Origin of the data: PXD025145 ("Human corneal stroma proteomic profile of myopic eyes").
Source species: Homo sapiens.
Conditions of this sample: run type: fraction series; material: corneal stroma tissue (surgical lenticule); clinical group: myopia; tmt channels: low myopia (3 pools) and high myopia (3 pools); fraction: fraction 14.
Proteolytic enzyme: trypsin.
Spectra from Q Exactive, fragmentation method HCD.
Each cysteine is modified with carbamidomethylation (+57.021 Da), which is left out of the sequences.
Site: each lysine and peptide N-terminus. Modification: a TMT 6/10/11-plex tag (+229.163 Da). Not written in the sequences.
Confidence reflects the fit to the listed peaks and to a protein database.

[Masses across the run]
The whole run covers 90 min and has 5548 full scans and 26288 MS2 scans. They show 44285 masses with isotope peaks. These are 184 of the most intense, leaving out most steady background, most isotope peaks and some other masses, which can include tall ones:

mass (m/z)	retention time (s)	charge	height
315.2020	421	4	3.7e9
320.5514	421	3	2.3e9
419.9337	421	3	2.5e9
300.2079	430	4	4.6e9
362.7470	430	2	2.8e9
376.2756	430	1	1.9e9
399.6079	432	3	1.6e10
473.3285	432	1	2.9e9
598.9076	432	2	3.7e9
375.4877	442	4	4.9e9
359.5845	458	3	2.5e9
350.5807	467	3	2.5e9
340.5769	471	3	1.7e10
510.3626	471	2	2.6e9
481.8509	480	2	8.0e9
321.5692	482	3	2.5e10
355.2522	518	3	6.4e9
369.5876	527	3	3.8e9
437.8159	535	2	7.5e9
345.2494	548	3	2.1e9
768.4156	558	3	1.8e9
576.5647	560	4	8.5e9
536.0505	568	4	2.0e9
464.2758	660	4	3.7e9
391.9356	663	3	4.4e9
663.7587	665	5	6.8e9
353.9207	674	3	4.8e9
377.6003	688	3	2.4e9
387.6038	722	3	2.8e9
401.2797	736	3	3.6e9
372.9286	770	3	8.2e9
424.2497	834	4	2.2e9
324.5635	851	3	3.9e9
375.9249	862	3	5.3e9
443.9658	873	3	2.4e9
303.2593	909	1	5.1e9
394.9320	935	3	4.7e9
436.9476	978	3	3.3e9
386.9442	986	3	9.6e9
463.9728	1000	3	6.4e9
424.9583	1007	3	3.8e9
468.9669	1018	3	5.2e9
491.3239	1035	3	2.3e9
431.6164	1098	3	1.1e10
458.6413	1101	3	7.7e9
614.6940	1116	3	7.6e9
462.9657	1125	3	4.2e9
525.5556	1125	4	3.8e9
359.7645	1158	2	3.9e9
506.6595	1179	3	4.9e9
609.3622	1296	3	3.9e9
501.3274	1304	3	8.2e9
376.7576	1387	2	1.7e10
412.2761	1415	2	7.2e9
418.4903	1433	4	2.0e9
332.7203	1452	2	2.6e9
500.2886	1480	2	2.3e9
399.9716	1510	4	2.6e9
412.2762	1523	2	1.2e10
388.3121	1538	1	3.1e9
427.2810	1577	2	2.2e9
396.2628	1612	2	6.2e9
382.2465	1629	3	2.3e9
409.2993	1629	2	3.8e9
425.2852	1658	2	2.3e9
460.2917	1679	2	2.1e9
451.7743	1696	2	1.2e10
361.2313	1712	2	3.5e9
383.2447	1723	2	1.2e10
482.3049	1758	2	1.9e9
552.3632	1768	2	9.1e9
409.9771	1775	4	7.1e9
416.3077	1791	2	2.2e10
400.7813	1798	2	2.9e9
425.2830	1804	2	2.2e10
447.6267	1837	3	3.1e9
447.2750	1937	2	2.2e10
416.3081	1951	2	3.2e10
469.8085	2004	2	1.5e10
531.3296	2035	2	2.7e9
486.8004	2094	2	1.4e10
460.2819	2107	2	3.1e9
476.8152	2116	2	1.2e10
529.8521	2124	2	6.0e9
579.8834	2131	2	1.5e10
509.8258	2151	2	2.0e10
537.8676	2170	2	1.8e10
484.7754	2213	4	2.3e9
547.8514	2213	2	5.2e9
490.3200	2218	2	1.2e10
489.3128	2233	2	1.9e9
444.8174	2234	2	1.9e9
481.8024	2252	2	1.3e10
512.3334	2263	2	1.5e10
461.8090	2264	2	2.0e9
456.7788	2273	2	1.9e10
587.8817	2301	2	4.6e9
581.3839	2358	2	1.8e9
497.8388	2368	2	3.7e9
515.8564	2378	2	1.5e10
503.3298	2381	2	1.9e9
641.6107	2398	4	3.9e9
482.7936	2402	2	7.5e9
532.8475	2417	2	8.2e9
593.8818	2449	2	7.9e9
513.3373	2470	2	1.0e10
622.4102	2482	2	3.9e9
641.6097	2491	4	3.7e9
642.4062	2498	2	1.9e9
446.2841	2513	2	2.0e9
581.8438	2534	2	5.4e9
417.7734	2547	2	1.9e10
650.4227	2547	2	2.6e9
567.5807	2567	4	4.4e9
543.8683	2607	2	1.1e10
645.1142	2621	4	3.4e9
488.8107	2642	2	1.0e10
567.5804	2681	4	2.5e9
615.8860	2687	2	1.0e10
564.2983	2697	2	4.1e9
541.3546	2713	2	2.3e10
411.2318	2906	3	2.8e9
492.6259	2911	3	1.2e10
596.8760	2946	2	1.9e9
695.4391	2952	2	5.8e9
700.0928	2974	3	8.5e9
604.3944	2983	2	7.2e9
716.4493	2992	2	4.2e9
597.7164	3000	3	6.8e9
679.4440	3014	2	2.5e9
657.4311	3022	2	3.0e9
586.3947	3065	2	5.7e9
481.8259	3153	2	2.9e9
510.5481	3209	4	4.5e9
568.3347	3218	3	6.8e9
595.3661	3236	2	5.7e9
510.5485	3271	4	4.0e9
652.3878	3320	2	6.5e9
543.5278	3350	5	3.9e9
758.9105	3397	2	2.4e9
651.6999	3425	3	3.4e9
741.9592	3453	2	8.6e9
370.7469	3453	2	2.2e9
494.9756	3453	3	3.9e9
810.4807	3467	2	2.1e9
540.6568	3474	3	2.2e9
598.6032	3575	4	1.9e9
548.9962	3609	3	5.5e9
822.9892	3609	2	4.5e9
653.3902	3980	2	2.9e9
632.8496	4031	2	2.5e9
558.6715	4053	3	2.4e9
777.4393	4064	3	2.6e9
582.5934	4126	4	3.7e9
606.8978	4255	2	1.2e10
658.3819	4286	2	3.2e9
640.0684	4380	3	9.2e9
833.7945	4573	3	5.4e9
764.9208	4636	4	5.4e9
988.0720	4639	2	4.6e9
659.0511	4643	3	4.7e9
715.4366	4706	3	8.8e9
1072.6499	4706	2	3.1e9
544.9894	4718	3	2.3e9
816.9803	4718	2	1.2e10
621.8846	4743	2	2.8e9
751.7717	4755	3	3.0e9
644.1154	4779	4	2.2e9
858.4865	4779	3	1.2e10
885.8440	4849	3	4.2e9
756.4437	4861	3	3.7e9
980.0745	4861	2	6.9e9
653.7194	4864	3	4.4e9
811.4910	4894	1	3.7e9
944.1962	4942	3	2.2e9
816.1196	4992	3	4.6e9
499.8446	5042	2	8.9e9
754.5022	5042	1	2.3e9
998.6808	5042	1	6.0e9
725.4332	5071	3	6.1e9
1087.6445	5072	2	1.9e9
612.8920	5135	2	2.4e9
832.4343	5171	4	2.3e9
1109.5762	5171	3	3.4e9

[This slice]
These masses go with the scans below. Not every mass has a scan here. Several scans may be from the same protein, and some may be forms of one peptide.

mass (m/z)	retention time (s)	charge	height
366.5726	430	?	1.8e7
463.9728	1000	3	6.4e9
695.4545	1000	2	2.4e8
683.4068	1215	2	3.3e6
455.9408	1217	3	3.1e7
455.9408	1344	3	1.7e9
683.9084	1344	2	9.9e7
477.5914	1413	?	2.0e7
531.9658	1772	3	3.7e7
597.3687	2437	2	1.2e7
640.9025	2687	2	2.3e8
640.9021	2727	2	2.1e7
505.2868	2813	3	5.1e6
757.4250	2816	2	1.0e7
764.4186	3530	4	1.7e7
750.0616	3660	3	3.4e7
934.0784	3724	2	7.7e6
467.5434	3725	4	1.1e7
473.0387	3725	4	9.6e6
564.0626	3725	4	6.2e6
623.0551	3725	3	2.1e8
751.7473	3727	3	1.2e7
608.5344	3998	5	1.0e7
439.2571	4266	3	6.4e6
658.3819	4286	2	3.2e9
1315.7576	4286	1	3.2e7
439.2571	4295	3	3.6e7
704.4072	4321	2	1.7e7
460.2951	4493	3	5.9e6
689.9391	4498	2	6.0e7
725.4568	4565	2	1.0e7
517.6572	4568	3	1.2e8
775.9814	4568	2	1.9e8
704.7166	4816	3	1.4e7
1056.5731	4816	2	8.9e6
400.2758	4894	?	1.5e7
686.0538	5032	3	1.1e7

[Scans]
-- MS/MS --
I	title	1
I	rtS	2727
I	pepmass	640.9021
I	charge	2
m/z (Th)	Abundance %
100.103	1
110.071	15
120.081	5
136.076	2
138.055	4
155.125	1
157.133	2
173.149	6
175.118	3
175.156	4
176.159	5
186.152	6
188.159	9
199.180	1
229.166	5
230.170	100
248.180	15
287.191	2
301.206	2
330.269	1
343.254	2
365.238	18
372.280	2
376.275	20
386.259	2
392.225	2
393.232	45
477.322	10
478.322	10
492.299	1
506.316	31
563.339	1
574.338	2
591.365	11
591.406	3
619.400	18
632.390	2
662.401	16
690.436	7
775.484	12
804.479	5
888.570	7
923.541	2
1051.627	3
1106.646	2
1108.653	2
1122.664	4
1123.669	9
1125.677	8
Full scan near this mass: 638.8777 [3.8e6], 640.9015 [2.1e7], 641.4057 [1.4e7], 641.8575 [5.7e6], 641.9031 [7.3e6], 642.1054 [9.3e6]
Fragment assignments:
230.170  cleaved tag
393.232  b1
506.316  b2
376.275  y1
619.400  b3
365.238  a1
662.401  y4
775.484  y5
591.365  y3
478.322  a2
477.322  y2
690.436  b4
888.570  y6
804.479  b5
591.406  a3
574.338  y3-17
136.076  imm Y
632.390  parent-17^2+
Sequences that fit:
1. YLLANTK [secure]
Source protein: MAM domain-containing protein 2 (MAMDC2, Q7Z304)

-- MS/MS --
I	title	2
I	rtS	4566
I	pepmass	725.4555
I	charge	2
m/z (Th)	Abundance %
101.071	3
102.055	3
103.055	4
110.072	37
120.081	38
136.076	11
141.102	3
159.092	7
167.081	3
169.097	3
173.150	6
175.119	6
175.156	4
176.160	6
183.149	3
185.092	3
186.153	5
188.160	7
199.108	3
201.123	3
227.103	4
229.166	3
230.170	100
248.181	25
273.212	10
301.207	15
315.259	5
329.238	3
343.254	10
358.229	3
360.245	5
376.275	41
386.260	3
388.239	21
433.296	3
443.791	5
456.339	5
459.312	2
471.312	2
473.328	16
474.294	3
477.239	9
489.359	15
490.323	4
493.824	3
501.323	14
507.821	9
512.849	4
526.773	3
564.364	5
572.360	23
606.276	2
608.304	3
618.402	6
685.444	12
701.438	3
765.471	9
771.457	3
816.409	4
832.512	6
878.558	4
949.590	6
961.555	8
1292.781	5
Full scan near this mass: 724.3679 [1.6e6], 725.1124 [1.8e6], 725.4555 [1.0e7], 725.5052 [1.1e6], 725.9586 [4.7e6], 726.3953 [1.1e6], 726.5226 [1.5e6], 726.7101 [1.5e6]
Fragment assignments:
230.170  cleaved tag
376.275  y1
120.081  imm F
572.360  b4
388.239  b2
473.328  a3
489.359  y2
301.207  b1
501.323  b3
685.444  b5
273.212  a1
765.471  y4
961.555  b7
949.590  y6
832.512  b6
618.402  y3
360.245  a2
878.558  y5
201.123  int SI
102.055  imm E
Sequences that fit:
1. ASIALFEIK [secure]
Source protein: MAM domain-containing protein 2 (MAMDC2, Q7Z304)

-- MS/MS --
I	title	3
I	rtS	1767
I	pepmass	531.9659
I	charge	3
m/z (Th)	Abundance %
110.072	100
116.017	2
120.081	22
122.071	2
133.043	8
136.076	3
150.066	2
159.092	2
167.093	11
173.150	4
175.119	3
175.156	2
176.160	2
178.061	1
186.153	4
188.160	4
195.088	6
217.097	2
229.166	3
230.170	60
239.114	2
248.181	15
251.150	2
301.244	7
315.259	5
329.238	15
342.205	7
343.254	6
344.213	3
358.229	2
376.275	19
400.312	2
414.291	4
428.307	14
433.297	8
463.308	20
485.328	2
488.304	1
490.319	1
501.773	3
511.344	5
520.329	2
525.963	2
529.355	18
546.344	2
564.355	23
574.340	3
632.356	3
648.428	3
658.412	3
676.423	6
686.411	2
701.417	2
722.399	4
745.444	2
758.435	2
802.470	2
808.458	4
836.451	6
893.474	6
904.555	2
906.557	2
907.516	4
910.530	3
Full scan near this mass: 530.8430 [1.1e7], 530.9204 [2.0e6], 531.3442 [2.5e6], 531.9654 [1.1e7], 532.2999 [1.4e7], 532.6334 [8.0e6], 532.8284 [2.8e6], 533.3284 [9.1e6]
Fragment assignments:
110.072  imm H
230.170  cleaved tag
564.355  y3
120.081  imm F
463.308  y2
376.275  y1
529.355  b3
329.238  b1
428.307  b2
167.093  int GH-28
133.043  imm C(cam)
301.244  a1
342.205  y4-18^2+
893.474  b6
195.088  int GH
676.423  b4
836.451  b5
511.344  b3-18
808.458  a5
648.428  a4
658.412  b4-18
239.114  int HT
546.344  y3-18
758.435  y5
400.312  a2
525.963  parent-18^3+
701.417  y4
Sequences that fit:
1. VVTFCGHTSK [secure]
Source protein: Complement C1q subcomponent subunit C (C1QC, P02747)

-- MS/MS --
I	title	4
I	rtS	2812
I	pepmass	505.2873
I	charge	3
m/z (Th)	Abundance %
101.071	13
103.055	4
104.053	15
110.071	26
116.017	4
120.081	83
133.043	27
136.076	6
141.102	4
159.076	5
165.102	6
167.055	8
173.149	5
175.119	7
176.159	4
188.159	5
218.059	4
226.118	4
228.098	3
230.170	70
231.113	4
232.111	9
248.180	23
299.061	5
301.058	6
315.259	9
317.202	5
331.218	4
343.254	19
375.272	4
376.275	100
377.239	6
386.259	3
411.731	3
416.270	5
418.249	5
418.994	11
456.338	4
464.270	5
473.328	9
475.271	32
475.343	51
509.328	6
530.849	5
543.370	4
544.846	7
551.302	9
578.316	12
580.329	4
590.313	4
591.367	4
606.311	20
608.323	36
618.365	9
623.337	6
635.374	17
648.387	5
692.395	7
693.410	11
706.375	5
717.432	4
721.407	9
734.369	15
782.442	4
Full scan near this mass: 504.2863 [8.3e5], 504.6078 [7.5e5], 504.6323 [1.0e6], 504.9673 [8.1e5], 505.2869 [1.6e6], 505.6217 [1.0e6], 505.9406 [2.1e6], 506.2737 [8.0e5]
Fragment assignments:
376.275  y1
120.081  imm F
230.170  cleaved tag
475.343  y2
608.323  b4
133.043  imm C(cam)
635.374  y3
693.410  a5
551.302  b3
721.407  b5
692.395  y4
377.239  b1
464.270  b2
590.313  b4-18
580.329  a4
Sequences that fit:
1. FSSGITGCVK [secure]
Source protein: Basement membrane-specific heparan sulfate proteoglycan core protein (HSPG2, P98160)

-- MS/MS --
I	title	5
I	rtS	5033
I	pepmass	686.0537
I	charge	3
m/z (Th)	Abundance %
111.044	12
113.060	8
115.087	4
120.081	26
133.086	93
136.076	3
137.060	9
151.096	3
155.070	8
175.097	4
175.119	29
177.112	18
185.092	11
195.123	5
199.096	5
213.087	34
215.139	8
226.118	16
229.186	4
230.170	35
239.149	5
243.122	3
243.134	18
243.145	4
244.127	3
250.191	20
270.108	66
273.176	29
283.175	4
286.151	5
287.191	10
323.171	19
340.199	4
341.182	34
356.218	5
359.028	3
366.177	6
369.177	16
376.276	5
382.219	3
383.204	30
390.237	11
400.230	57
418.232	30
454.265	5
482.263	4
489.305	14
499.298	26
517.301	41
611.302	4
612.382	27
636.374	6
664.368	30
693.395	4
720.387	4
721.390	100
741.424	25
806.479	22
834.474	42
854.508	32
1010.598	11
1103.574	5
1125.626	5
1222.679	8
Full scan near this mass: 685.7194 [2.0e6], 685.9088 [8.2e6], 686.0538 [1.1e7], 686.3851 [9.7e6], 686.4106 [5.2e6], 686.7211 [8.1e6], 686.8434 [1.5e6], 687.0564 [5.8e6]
Fragment assignments:
721.390  b5
270.108  int PDG
400.230  y3
834.474  b6
517.301  b3
230.170  cleaved tag
213.087  int PD
854.508  y7
383.204  y3-17
664.368  b4
418.232  b2
175.119  y1
612.382  y5
499.298  y4
120.081  imm F
741.424  y6
806.479  a6
243.134  int LE
369.177  int PDGV
226.118  int PQ
489.305  a3
1010.598  y9
185.092  int PD-28
390.237  a2
287.191  b1
215.139  int LE-28
1222.679  y11
636.374  a4
356.218  int LEL
1103.574  b9
1125.626  y10
286.151  y2-17
611.302  int PDGVLE
482.263  int PDGVL
693.395  a5
382.219  y3-18
Sequences that fit:
1. GMVFGIPDGVLELVPQR [secure]
Source protein: Basement membrane-specific heparan sulfate proteoglycan core protein (HSPG2, P98160)

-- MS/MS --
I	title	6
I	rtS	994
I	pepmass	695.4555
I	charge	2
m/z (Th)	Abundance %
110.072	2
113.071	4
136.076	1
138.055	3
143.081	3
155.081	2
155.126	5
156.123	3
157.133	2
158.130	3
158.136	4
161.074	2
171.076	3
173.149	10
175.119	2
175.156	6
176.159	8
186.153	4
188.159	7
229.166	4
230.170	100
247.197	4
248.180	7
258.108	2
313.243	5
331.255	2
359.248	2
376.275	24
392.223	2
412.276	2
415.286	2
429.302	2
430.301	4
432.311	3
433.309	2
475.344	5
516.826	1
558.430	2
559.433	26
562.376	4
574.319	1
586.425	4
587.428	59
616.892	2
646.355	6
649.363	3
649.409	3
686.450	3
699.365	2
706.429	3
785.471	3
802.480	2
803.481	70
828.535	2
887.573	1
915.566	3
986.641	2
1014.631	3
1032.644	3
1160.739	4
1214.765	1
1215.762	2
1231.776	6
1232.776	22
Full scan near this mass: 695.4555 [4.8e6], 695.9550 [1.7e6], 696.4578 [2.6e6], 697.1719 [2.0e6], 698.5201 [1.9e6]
Fragment assignments:
230.170  cleaved tag
803.481  y6
587.428  b1
559.433  a1
376.275  y1
475.344  y2
562.376  y3
915.566  b5
649.409  y4
785.471  y6-18
706.429  y5
1014.631  b6
686.450  parent-18^2+
155.081  int PG
359.248  y1-17
986.641  a6
828.535  b4
887.573  a5
Sequences that fit:
1. KPGSSVK [secure]
Source protein: Immunoglobulin heavy variable 1-69D (IGHV1-69D, A0A0B4J2H0) (or a close relative)

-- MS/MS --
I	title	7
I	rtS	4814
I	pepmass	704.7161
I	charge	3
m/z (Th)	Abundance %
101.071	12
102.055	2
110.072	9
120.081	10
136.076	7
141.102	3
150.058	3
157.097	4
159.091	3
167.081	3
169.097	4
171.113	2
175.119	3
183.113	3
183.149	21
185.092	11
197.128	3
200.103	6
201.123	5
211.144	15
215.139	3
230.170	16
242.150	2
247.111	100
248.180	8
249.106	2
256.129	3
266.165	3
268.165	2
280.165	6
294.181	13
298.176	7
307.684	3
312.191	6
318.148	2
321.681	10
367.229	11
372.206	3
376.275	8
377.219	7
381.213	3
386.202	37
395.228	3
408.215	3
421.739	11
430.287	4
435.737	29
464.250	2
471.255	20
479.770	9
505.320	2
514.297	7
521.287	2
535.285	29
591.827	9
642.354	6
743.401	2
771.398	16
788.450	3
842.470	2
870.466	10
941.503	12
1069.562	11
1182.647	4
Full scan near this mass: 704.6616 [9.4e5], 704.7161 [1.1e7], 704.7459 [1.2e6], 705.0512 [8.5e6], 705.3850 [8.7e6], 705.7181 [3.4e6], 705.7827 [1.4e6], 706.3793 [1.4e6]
Fragment assignments:
247.111  y2
386.202  b4^2+
435.737  b5^2+
535.285  b7^2+
183.149  int PL-28
471.255  b6^2+
771.398  b4
230.170  cleaved tag
211.144  int PL
294.181  int PLT-18
101.071  imm Q
941.503  b6
185.092  int SP
367.229  b1
1069.562  b7
120.081  imm F
870.466  b5
321.681  b3^2+
591.827  b8^2+
110.072  imm H
514.297  b2
298.176  int ISP
280.165  int ISP-18
642.354  b3
200.103  int AQ
312.191  int PLT
201.123  int IS
157.097  int SP-28
1182.647  b8
169.097  int AP
150.058  y1
141.102  int AP-28
183.113  int IS-18
197.128  int LT-18
167.081  int SP-18
215.139  int LT
102.055  imm E
318.148  y3
842.470  a5
242.150  int QL
743.401  a4
171.113  int VA
Sequences that fit:
1. HFQEVAQLISPLTTAPM [secure]
Source protein: MAM domain-containing protein 2 (MAMDC2, Q7Z304)

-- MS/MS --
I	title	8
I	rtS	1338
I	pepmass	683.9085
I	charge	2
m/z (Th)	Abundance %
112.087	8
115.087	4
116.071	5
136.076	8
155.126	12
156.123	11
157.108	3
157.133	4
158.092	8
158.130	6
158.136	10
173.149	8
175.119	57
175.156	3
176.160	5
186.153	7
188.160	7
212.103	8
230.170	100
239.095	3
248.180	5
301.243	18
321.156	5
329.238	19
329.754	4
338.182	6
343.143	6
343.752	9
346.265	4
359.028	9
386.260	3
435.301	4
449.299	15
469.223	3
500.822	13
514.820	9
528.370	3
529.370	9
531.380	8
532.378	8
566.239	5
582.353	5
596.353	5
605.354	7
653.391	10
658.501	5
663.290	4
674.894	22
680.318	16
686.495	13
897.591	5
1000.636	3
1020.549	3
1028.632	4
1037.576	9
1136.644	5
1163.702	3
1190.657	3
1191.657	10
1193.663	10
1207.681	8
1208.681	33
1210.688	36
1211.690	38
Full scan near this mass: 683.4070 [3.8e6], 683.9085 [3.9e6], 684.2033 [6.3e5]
Fragment assignments:
230.170  cleaved tag
175.119  y1
674.894  parent-17^2+
329.238  b1
301.243  a1
680.318  y5
449.299  b4^2+
686.495  b2
514.820  b5^2+
1037.576  y6
158.092  y1-17
112.087  imm R-17
136.076  imm Y
338.182  y2
343.143  int PNM
658.501  a2
897.591  b4
566.239  y4-17
596.353  b6^2+
321.156  y2-17
663.290  y5-17
1028.632  b5
1000.636  a5
1020.549  y6-17
157.108  y1-18
469.223  y3
Sequences that fit:
1. VKPNMYR with an M+1 precursor [probable]
Source protein: MAM domain-containing protein 2 (MAMDC2, Q7Z304)

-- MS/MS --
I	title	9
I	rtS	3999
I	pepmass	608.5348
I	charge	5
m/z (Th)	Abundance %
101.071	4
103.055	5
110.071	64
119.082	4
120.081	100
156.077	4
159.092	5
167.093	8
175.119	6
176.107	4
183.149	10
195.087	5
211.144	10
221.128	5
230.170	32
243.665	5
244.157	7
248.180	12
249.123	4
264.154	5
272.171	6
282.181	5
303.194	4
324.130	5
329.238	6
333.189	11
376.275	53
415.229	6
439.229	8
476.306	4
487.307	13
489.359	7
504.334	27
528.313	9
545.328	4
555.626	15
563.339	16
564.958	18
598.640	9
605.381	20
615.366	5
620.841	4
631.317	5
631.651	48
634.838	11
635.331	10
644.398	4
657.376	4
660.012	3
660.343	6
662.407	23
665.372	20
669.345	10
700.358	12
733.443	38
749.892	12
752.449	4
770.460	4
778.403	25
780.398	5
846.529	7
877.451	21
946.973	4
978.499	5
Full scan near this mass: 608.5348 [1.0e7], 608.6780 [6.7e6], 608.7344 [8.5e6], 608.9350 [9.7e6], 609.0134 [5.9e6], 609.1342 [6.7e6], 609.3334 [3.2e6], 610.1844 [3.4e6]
Fragment assignments:
120.081  imm F
110.071  imm H
376.275  y1
631.651  b13^3+
230.170  cleaved tag
504.334  y2
778.403  b10^2+
605.381  y3
564.958  b11^3+
487.307  y2-17
700.358  b8^2+
749.892  b9^2+
634.838  b7^2+
183.149  int LP-28
669.345  b14^3+
211.144  int LP
167.093  int GH-28
244.157  y2-17^2+
282.181  int ALP
221.128  int TF-28
195.087  int GH
324.130  int GHE
101.071  imm Q
946.973  b13^2+
303.194  y3^2+
752.449  y4
249.123  int TF
Sequences that fit:
1. KGETFSCMVGHEALPLAFTQK [secure]
Source protein: Immunoglobulin alpha-2 heavy chain (P0DOX2) (or a close relative)

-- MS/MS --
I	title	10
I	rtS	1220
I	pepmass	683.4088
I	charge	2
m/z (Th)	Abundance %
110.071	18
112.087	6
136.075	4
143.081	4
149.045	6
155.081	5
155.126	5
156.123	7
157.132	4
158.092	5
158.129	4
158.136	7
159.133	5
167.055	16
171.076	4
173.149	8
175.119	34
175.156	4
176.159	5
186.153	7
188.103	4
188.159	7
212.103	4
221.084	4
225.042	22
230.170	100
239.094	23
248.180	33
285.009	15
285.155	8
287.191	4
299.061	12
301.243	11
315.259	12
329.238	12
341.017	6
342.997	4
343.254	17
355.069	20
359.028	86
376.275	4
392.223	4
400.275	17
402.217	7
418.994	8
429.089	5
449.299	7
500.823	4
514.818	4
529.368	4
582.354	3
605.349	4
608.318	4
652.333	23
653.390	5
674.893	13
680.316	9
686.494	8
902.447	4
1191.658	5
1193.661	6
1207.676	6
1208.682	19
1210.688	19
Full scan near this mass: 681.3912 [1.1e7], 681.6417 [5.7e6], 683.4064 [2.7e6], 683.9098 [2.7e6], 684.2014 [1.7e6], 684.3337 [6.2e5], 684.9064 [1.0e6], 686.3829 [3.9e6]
Fragment assignments:
230.170  cleaved tag
175.119  y1
674.893  parent-17^2+
329.238  b1
301.243  a1
680.316  y5
686.494  b2
449.299  b4^2+
112.087  imm R-17
158.092  y1-17
136.075  imm Y
514.818  b5^2+
Sequences that fit:
1. VKPNMYR [probable]
Source protein: MAM domain-containing protein 2 (MAMDC2, Q7Z304)

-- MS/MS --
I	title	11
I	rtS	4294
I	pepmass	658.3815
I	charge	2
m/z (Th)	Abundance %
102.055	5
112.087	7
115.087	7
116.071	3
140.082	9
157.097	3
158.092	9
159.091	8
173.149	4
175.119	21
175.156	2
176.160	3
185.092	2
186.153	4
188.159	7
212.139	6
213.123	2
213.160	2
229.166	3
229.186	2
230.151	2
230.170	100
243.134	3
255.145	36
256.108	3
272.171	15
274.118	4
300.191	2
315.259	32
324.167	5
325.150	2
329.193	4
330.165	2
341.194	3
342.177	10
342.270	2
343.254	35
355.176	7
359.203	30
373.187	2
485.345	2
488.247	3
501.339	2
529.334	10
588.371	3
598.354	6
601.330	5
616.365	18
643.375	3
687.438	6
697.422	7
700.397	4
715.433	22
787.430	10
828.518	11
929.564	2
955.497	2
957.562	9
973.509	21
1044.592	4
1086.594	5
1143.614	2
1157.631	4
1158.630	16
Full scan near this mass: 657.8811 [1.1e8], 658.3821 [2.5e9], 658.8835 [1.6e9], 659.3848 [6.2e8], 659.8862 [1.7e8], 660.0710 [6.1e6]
Fragment assignments:
230.170  cleaved tag
255.145  y2-17
343.254  b1
315.259  a1
359.203  y3
715.433  b4
973.509  y8
175.119  y1
616.365  b3
272.171  y2
828.518  b5
529.334  b2
342.177  y3-17
787.430  y7
158.092  y1-17
957.562  b6
159.091  imm W
697.422  b4-18
112.087  imm R-17
355.176  int WSV-18
598.354  b3-18
687.438  a4
102.055  imm E
601.330  y5
700.397  y6
274.118  int WS
1044.592  b7
243.134  int LE
256.108  int WS-18
488.247  y4
341.194  y3-18
588.371  a3
157.097  int SP-28
373.187  int WSV
185.092  int SP
929.564  a6
501.339  a2
955.497  y8-18
300.191  int SVL
213.160  int VL
330.165  int LES
Sequences that fit:
1. IWSVLESPR [secure]
Source protein: MAM domain-containing protein 2 (MAMDC2, Q7Z304)

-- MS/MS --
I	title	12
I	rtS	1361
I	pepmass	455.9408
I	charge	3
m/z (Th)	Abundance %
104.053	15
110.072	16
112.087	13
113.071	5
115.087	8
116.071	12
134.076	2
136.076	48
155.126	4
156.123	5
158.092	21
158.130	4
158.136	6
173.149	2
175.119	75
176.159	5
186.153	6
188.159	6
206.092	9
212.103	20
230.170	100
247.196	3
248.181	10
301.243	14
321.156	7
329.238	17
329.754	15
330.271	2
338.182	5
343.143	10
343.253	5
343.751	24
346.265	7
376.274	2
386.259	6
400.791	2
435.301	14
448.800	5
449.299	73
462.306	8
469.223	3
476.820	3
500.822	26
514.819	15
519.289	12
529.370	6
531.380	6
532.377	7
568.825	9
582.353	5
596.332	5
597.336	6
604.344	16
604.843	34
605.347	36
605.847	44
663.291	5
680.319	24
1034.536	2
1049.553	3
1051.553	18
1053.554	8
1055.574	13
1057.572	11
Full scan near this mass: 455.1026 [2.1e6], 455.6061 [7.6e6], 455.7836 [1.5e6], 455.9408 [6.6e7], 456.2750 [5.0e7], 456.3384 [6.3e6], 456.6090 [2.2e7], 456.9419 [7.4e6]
The same neutral mass as scan 10, in a different charge state, but 2 min later. Shared peaks include scan 10's b1, b4^2+, b5^2+, y1 and y5.
Fragment assignments:
230.170  cleaved tag
175.119  y1
449.299  b4^2+
136.076  imm Y
343.751  b2^2+
680.319  y5
158.092  y1-17
329.238  b1
104.053  imm M
514.819  b5^2+
301.243  a1
112.087  imm R-17
519.289  y6^2+
343.143  int PNM
321.156  y2-17
663.291  y5-17
338.182  y2
469.223  y3
Sequences that fit:
1. VKPNMYR [secure]
Source protein: MAM domain-containing protein 2 (MAMDC2, Q7Z304)

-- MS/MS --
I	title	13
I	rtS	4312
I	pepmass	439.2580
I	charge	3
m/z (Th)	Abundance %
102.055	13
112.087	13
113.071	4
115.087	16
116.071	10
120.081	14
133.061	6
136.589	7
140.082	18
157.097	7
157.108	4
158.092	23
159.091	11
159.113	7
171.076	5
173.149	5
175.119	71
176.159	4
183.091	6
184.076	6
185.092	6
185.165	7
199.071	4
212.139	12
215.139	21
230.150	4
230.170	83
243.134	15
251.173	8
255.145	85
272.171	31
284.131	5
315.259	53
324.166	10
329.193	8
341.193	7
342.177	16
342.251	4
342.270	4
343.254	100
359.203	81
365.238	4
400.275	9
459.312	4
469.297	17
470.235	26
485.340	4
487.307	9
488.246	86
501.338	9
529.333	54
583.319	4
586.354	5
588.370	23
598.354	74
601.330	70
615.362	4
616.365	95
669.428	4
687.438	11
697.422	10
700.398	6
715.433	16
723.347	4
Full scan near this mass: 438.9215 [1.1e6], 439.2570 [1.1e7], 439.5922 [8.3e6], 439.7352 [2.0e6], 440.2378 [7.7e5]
The same neutral mass as scan 11, in a different charge state and at about the same time. Recurring here: that scan's b3, b4, y1, y2, y3, y4, y5 and y6.
Fragment assignments:
343.254  b1
616.365  b3
488.246  y4
255.145  y2-17
230.170  cleaved tag
359.203  y3
598.354  b3-18
175.119  y1
601.330  y5
529.333  b2
315.259  a1
272.171  y2
470.235  y4-18
588.370  a3
158.092  y1-17
215.139  int LE-28
342.177  y3-17
715.433  b4
243.134  int LE
112.087  imm R-17
102.055  imm E
687.438  a4
159.091  imm W
697.422  b4-18
501.338  a2
157.097  int SP-28
341.193  y3-18
136.589  y2^2+
700.398  y6
185.092  int SP
157.108  y1-18
583.319  y5-18
Sequences that fit:
1. IWSVLESPR [secure]
Source protein: MAM domain-containing protein 2 (MAMDC2, Q7Z304)

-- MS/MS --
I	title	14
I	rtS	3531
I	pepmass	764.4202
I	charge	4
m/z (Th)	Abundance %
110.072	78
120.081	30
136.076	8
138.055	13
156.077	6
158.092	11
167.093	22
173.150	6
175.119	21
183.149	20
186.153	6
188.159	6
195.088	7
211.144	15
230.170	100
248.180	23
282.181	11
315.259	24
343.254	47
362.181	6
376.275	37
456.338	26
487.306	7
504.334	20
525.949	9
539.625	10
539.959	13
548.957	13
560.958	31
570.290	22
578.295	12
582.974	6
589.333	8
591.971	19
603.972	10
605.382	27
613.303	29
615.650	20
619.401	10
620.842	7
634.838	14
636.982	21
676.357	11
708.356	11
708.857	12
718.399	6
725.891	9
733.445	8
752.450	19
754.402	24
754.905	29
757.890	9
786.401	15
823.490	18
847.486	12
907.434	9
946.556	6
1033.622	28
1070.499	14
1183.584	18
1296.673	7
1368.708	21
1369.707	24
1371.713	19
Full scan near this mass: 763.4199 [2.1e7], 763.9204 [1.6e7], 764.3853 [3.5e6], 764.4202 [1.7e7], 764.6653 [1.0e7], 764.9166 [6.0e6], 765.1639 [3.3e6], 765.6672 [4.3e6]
Against scan 9, this peptide measures about 16.01 Da heavier. Recurring here: scan 9's b7^2+, y1, y2, y3 and y4. Moved by the same mass, divided by the ion's charge: that scan's b8^2+ to 708.356, b9^2+ to 757.890, b10^2+ to 786.401, b11^3+ to 570.290, b13^3+ to 636.982.
Fragment assignments:
230.170  cleaved tag
110.072  imm H
376.275  y1
120.081  imm F
613.303  b12^3+
1033.622  y7
605.382  y3
570.290  b11^3+
636.982  b13^3+
504.334  y2
752.450  y4
823.490  y5
786.401  b10^2+
634.838  b7^2+
708.857  b8^2+ isotope
708.356  b8^2+
282.181  int ALP
757.890  b9^2+
487.306  y2-17
Sequences that fit:
1. KGETFSCM[+15.9949]VGHEALPLAFTQK [probable]
Source protein: Immunoglobulin alpha-2 heavy chain (P0DOX2) (or a close relative)

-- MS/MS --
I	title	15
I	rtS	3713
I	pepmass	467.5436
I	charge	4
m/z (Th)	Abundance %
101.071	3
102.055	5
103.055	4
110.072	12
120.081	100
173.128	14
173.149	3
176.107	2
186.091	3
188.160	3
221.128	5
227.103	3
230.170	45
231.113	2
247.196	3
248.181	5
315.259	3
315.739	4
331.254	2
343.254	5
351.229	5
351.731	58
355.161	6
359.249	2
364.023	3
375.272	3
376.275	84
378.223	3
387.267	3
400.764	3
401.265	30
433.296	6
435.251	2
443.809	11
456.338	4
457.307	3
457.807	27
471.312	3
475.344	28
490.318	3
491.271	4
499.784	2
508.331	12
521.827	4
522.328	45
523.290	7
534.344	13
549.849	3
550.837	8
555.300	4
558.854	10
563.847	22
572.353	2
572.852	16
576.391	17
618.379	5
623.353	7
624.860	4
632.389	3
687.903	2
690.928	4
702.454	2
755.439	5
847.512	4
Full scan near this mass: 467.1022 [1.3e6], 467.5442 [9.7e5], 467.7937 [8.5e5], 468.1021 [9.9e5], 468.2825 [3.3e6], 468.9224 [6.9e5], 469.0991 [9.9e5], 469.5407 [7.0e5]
Fragment assignments:
120.081  imm F
376.275  y1
351.731  b2^2+
230.170  cleaved tag
522.328  b5^2+
401.265  b3^2+
475.344  y2
457.807  b4^2+
563.847  b6-18^2+
576.391  y3
572.852  b6^2+
102.055  imm E
359.249  y1-17
687.903  b8-18^2+
702.454  b2
Sequences that fit:
1. KDVLETFTVK [secure]
Source protein: CD9 antigen (CD9, P21926)

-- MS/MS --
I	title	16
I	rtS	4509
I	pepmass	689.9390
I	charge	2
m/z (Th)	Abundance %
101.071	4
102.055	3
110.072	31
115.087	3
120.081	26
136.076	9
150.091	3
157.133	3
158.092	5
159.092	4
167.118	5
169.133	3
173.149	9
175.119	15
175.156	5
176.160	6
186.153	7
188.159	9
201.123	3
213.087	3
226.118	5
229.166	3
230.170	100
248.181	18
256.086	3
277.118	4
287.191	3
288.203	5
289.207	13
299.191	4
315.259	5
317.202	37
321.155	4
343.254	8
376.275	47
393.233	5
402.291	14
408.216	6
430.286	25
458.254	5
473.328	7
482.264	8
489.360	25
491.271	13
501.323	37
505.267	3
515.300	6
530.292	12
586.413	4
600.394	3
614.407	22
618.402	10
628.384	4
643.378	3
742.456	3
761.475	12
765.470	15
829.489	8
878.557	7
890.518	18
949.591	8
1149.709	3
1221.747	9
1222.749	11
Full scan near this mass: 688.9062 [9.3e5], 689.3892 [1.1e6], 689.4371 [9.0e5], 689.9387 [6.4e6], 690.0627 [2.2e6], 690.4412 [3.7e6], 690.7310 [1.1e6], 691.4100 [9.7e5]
Compared with scan 2, the neutral mass is about 71.03 Da lighter. Shared peaks include that scan's y1, y2, y3, y4, y5 and y6. Moved by the same mass: that scan's b2 to 317.202 (b1 here), b3 to 430.286 (b2 here), b4 to 501.323 (b3 here), b5 to 614.407 (b4 here), b6 to 761.475 (b5 here).
Fragment assignments:
230.170  cleaved tag
376.275  y1
317.202  b1
501.323  b3
120.081  imm F
430.286  b2
489.360  y2
614.407  b4
890.518  b6
765.470  y4
402.291  a2
289.207  a1
761.475  b5
618.402  y3
949.591  y6
473.328  a3
878.557  y5
277.118  int FE
586.413  a4
102.055  imm E
600.394  y3-18
Sequences that fit:
1. SIALFEIK [secure]
Source protein: MAM domain-containing protein 2 (MAMDC2, Q7Z304)

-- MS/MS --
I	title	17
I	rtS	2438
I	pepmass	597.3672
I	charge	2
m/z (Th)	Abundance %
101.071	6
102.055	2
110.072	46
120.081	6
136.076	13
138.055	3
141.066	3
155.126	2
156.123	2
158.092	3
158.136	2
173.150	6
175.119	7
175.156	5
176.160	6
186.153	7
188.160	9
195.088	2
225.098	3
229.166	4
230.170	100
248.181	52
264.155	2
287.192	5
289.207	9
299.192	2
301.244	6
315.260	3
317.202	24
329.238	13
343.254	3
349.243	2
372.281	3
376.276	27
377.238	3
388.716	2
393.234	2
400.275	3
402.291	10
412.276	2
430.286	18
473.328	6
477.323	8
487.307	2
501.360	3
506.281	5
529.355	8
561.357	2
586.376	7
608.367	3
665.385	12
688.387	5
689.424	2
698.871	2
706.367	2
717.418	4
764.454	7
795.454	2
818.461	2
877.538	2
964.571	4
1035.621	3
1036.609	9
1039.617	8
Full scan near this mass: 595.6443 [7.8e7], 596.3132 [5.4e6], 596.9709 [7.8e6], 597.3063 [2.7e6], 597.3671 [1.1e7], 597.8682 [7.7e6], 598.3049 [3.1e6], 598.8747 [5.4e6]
Fragment assignments:
230.170  cleaved tag
376.276  y1
317.202  b1
430.286  b2
665.385  y4
402.291  a2
289.207  a1
477.323  y2
529.355  b3
586.376  b4
764.454  y5
717.418  b5
608.367  y3
501.360  a3
412.276  b2-18
877.538  y6
818.461  b6
689.424  a5
Sequences that fit:
1. SIVGMTK [secure]
Source protein: Sorting nexin-2 (SNX2, O60749)

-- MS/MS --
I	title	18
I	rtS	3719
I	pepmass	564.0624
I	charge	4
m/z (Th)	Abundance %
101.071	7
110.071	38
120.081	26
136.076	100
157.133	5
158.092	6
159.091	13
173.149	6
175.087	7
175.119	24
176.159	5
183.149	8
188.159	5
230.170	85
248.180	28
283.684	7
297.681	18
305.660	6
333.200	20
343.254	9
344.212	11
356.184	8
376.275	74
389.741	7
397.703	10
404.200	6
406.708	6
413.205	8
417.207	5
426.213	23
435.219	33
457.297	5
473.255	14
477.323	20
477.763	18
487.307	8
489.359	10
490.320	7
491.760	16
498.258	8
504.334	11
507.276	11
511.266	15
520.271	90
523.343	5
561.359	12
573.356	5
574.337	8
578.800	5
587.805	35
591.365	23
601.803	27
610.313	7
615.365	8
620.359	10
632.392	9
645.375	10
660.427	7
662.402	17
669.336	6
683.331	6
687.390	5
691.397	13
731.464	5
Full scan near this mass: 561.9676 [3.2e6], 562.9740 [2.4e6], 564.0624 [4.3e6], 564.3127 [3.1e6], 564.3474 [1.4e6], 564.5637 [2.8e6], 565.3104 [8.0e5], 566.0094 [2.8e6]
Compared with scan 1, this peptide measures about 972.43 Da heavier. The peaks in common include that scan's y1, y2, y3 and y4.
Fragment assignments:
136.076  imm Y
520.271  b9^2+
230.170  cleaved tag
376.275  y1
110.071  imm H
435.219  b7^2+
601.803  b10^2+
591.365  y3
426.213  b7-18^2+
477.323  y2
662.402  y4
491.760  b8^2+
511.266  b9-18^2+
473.255  b3
397.703  b6-18^2+
645.375  y4-17
574.337  y3-17
356.184  b5^2+
610.313  b4
305.660  b4^2+
406.708  b6^2+
683.331  b11^2+
573.356  y3-18
Sequences that fit:
1. AGDHTTGLGYYLLANTK [secure]
Source protein: MAM domain-containing protein 2 (MAMDC2, Q7Z304)

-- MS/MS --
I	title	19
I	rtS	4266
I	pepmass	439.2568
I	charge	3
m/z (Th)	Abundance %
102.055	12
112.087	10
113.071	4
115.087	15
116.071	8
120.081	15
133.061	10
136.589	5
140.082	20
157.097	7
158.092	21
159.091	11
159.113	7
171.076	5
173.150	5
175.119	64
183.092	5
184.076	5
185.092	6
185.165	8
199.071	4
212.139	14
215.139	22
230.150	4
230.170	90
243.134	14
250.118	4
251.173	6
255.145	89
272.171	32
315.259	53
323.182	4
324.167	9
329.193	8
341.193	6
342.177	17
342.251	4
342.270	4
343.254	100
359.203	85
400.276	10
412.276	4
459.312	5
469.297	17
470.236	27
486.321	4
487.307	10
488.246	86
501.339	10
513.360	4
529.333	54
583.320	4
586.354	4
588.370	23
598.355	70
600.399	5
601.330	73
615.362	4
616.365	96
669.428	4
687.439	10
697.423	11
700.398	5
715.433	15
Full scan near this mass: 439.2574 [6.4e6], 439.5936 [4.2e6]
The same neutral mass as scan 11, at another charge and at about the same time. The peaks in common include that scan's b3, b4, y1, y2, y3, y4, y5 and y6.
Fragment assignments:
343.254  b1
616.365  b3
230.170  cleaved tag
255.145  y2-17
488.246  y4
359.203  y3
601.330  y5
598.355  b3-18
175.119  y1
529.333  b2
315.259  a1
272.171  y2
470.236  y4-18
588.370  a3
215.139  int LE-28
158.092  y1-17
342.177  y3-17
715.433  b4
243.134  int LE
102.055  imm E
159.091  imm W
697.423  b4-18
687.439  a4
501.339  a2
112.087  imm R-17
157.097  int SP-28
185.092  int SP
341.193  y3-18
700.398  y6
136.589  y2^2+
583.320  y5-18
Sequences that fit:
1. IWSVLESPR [secure]
Source protein: MAM domain-containing protein 2 (MAMDC2, Q7Z304)

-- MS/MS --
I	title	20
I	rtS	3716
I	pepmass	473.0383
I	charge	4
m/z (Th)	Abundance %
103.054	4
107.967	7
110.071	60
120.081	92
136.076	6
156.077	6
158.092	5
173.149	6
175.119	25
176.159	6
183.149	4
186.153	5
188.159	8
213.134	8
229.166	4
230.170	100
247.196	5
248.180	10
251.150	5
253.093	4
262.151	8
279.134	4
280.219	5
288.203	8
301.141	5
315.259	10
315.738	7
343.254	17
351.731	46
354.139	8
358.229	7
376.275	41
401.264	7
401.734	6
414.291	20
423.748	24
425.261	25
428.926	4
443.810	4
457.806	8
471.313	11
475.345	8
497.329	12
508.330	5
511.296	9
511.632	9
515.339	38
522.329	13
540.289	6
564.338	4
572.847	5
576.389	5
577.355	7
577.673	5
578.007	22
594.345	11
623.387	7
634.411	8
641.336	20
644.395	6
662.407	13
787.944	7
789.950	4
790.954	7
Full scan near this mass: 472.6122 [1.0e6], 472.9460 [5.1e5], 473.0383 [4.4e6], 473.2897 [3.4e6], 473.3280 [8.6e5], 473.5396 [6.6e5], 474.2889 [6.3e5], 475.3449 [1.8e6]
Fragment assignments: no ion series assigned
Sequences that fit: unknown

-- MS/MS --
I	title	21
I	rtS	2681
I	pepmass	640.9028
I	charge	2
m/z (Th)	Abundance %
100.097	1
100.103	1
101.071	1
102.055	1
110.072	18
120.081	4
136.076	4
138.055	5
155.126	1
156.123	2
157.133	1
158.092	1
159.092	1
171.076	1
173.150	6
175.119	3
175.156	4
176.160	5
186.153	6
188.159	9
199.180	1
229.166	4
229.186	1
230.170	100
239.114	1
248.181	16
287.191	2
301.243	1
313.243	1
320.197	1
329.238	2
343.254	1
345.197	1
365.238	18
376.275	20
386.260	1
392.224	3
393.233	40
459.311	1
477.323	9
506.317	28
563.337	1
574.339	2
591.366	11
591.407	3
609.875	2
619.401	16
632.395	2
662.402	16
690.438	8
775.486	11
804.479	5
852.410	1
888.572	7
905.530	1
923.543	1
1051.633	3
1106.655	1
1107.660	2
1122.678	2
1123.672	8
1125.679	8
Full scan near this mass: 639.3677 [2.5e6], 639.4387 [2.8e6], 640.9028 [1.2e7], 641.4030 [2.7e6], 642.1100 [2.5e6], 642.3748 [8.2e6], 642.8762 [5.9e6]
Same precursor as scan 1. Shared peaks include that scan's b4, b5, y1, y2, y3, y4, y5 and y6.
Fragment assignments:
230.170  cleaved tag
393.233  b1
506.317  b2
376.275  y1
365.238  a1
619.401  b3
662.402  y4
775.486  y5
591.366  y3
477.323  y2
690.438  b4
888.572  y6
804.479  b5
136.076  imm Y
591.407  a3
632.395  parent-17^2+
574.339  y3-17
905.530  b6
459.311  y2-18
Sequences that fit:
1. YLLANTK [secure]
Source protein: MAM domain-containing protein 2 (MAMDC2, Q7Z304)

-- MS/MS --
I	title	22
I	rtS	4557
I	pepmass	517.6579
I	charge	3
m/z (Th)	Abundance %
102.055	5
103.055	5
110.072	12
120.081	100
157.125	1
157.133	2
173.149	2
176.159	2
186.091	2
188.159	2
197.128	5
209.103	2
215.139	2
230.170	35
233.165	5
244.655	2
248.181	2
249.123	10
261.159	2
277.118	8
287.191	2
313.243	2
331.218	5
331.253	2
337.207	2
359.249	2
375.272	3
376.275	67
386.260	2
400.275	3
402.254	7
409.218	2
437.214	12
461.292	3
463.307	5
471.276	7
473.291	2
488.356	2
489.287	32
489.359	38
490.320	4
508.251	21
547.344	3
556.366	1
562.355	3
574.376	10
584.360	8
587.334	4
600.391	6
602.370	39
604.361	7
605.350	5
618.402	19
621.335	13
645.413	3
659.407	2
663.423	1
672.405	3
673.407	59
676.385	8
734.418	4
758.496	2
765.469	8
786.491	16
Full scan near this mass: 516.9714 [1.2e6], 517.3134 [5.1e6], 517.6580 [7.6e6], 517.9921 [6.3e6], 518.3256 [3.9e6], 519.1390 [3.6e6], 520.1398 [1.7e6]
Relative to scan 2, this peptide measures about 101.06 Da heavier. Recurring here: scan 2's y1, y2, y3 and y4. Shifted by that mass: that scan's b1 to 402.254 (b2 here), b2 to 489.287 (b3 here), b3 to 602.370 (b4 here), b4 to 673.407 (b5 here), b5 to 786.491 (b6 here).
Fragment assignments:
120.081  imm F
376.275  y1
673.407  b5
602.370  b4
489.359  y2
230.170  cleaved tag
489.287  b3
618.402  y3
786.491  b6
249.123  int FE-28
574.376  a4
765.469  y4
277.118  int FE
584.360  b4-18
402.254  b2
471.276  b3-18
600.391  y3-18
233.165  int LF-28
331.218  b1
102.055  imm E
645.413  a5
461.292  a3
758.496  a6
261.159  int LF
359.249  y1-17
Sequences that fit:
1. TASIALFEIK [secure]
Source protein: MAM domain-containing protein 2 (MAMDC2, Q7Z304)

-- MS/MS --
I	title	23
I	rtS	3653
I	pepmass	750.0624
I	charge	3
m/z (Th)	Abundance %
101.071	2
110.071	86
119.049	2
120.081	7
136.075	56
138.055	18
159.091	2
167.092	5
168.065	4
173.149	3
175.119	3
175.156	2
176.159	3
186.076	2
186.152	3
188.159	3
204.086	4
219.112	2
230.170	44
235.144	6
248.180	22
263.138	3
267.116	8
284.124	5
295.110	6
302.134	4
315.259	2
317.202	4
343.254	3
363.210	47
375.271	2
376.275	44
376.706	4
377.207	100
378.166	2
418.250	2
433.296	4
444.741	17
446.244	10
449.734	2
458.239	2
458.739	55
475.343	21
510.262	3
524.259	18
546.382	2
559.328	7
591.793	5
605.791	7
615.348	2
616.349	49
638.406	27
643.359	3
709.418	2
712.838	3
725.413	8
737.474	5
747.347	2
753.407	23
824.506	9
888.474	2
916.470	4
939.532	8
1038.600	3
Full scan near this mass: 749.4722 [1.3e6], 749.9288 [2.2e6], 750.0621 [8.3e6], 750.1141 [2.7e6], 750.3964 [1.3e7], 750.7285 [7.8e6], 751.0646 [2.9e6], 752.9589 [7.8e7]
Fragment assignments:
377.207  b5^2+
110.071  imm H
136.075  imm Y
458.739  b6^2+
616.349  b4
376.275  y1
230.170  cleaved tag
638.406  y3
753.407  b5
475.343  y2
524.259  b7^2+
446.244  b2
824.506  y5
267.116  int YM-28
939.532  y6
725.413  a5
559.328  b3
605.791  b8^2+
235.144  int YV-28
295.110  int YM
737.474  y4
284.124  int VDS-18
317.202  b1
302.134  int VDS
916.470  b6
712.838  b10^2+
263.138  int YV
1038.600  y7
418.250  a2
747.347  b11-18^2+
378.166  int YVD
449.734  b6-18^2+
888.474  a6
Sequences that fit:
1. SELGHYMYVDSVYVK [secure]
Source protein: MAM domain-containing protein 2 (MAMDC2, Q7Z304)

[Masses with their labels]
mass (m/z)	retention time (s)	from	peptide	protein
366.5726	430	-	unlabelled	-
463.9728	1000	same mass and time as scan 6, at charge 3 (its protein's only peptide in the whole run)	KPGSSVK	IGHV1-69D (or a close relative) (rests on one peptide)
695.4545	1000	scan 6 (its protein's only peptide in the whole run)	KPGSSVK	IGHV1-69D (or a close relative) (rests on one peptide)
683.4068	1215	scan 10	VKPNMYR	MAMDC2
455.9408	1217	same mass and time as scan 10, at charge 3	VKPNMYR	MAMDC2
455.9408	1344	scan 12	VKPNMYR	MAMDC2
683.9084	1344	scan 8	VKPNMYR with an M+1 precursor	MAMDC2
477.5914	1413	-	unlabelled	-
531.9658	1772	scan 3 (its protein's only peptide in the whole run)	VVTFCGHTSK	C1QC (rests on one peptide)
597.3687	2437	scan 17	SIVGMTK	SNX2
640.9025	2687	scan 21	YLLANTK	MAMDC2
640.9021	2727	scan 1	YLLANTK	MAMDC2
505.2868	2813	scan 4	FSSGITGCVK	HSPG2
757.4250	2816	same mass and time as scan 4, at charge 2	FSSGITGCVK	HSPG2
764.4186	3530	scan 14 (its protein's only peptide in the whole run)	KGETFSCM[+15.9949]VGHEALPLAFTQK	Immunoglobulin alpha-2 heavy chain (P0DOX2) (or a close relative) (rests on one peptide)
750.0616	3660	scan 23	SELGHYMYVDSVYVK	MAMDC2
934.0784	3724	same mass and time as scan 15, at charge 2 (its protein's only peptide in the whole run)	KDVLETFTVK	CD9 (rests on one peptide)
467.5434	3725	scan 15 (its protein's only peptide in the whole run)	KDVLETFTVK	CD9 (rests on one peptide)
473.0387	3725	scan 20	unlabelled	-
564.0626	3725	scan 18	AGDHTTGLGYYLLANTK	MAMDC2
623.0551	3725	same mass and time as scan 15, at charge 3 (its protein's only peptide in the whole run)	KDVLETFTVK	CD9 (rests on one peptide)
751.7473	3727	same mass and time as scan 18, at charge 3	AGDHTTGLGYYLLANTK	MAMDC2
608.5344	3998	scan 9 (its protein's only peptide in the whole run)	KGETFSCMVGHEALPLAFTQK	Immunoglobulin alpha-2 heavy chain (P0DOX2) (or a close relative) (rests on one peptide)
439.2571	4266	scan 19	IWSVLESPR	MAMDC2
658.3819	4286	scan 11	IWSVLESPR	MAMDC2
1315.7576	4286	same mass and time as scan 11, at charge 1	IWSVLESPR	MAMDC2
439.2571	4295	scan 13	IWSVLESPR	MAMDC2
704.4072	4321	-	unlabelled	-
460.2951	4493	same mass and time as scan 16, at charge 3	SIALFEIK	MAMDC2
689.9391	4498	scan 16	SIALFEIK	MAMDC2
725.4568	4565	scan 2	ASIALFEIK	MAMDC2
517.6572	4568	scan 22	TASIALFEIK	MAMDC2
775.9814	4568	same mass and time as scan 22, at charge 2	TASIALFEIK	MAMDC2
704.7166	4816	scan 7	HFQEVAQLISPLTTAPM	MAMDC2
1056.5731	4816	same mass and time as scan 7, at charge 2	HFQEVAQLISPLTTAPM	MAMDC2
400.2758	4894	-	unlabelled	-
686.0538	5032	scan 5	GMVFGIPDGVLELVPQR	HSPG2

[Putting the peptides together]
- Scans 1, 2, 7, 8, 10, 11, 12, 13, 16, 18, 19, 21, 22 and 23: 9 peptides of MAM domain-containing protein 2 (MAMDC2, Q7Z304). These scans cover residues 152-161, 212-243, 365-388 and 443-451 of its 686 residues.
- Scans 4 and 5: 2 peptides of Basement membrane-specific heparan sulfate proteoglycan core protein (HSPG2, P98160). These scans cover residues 486-502 and 4348-4357 of its 4391 residues.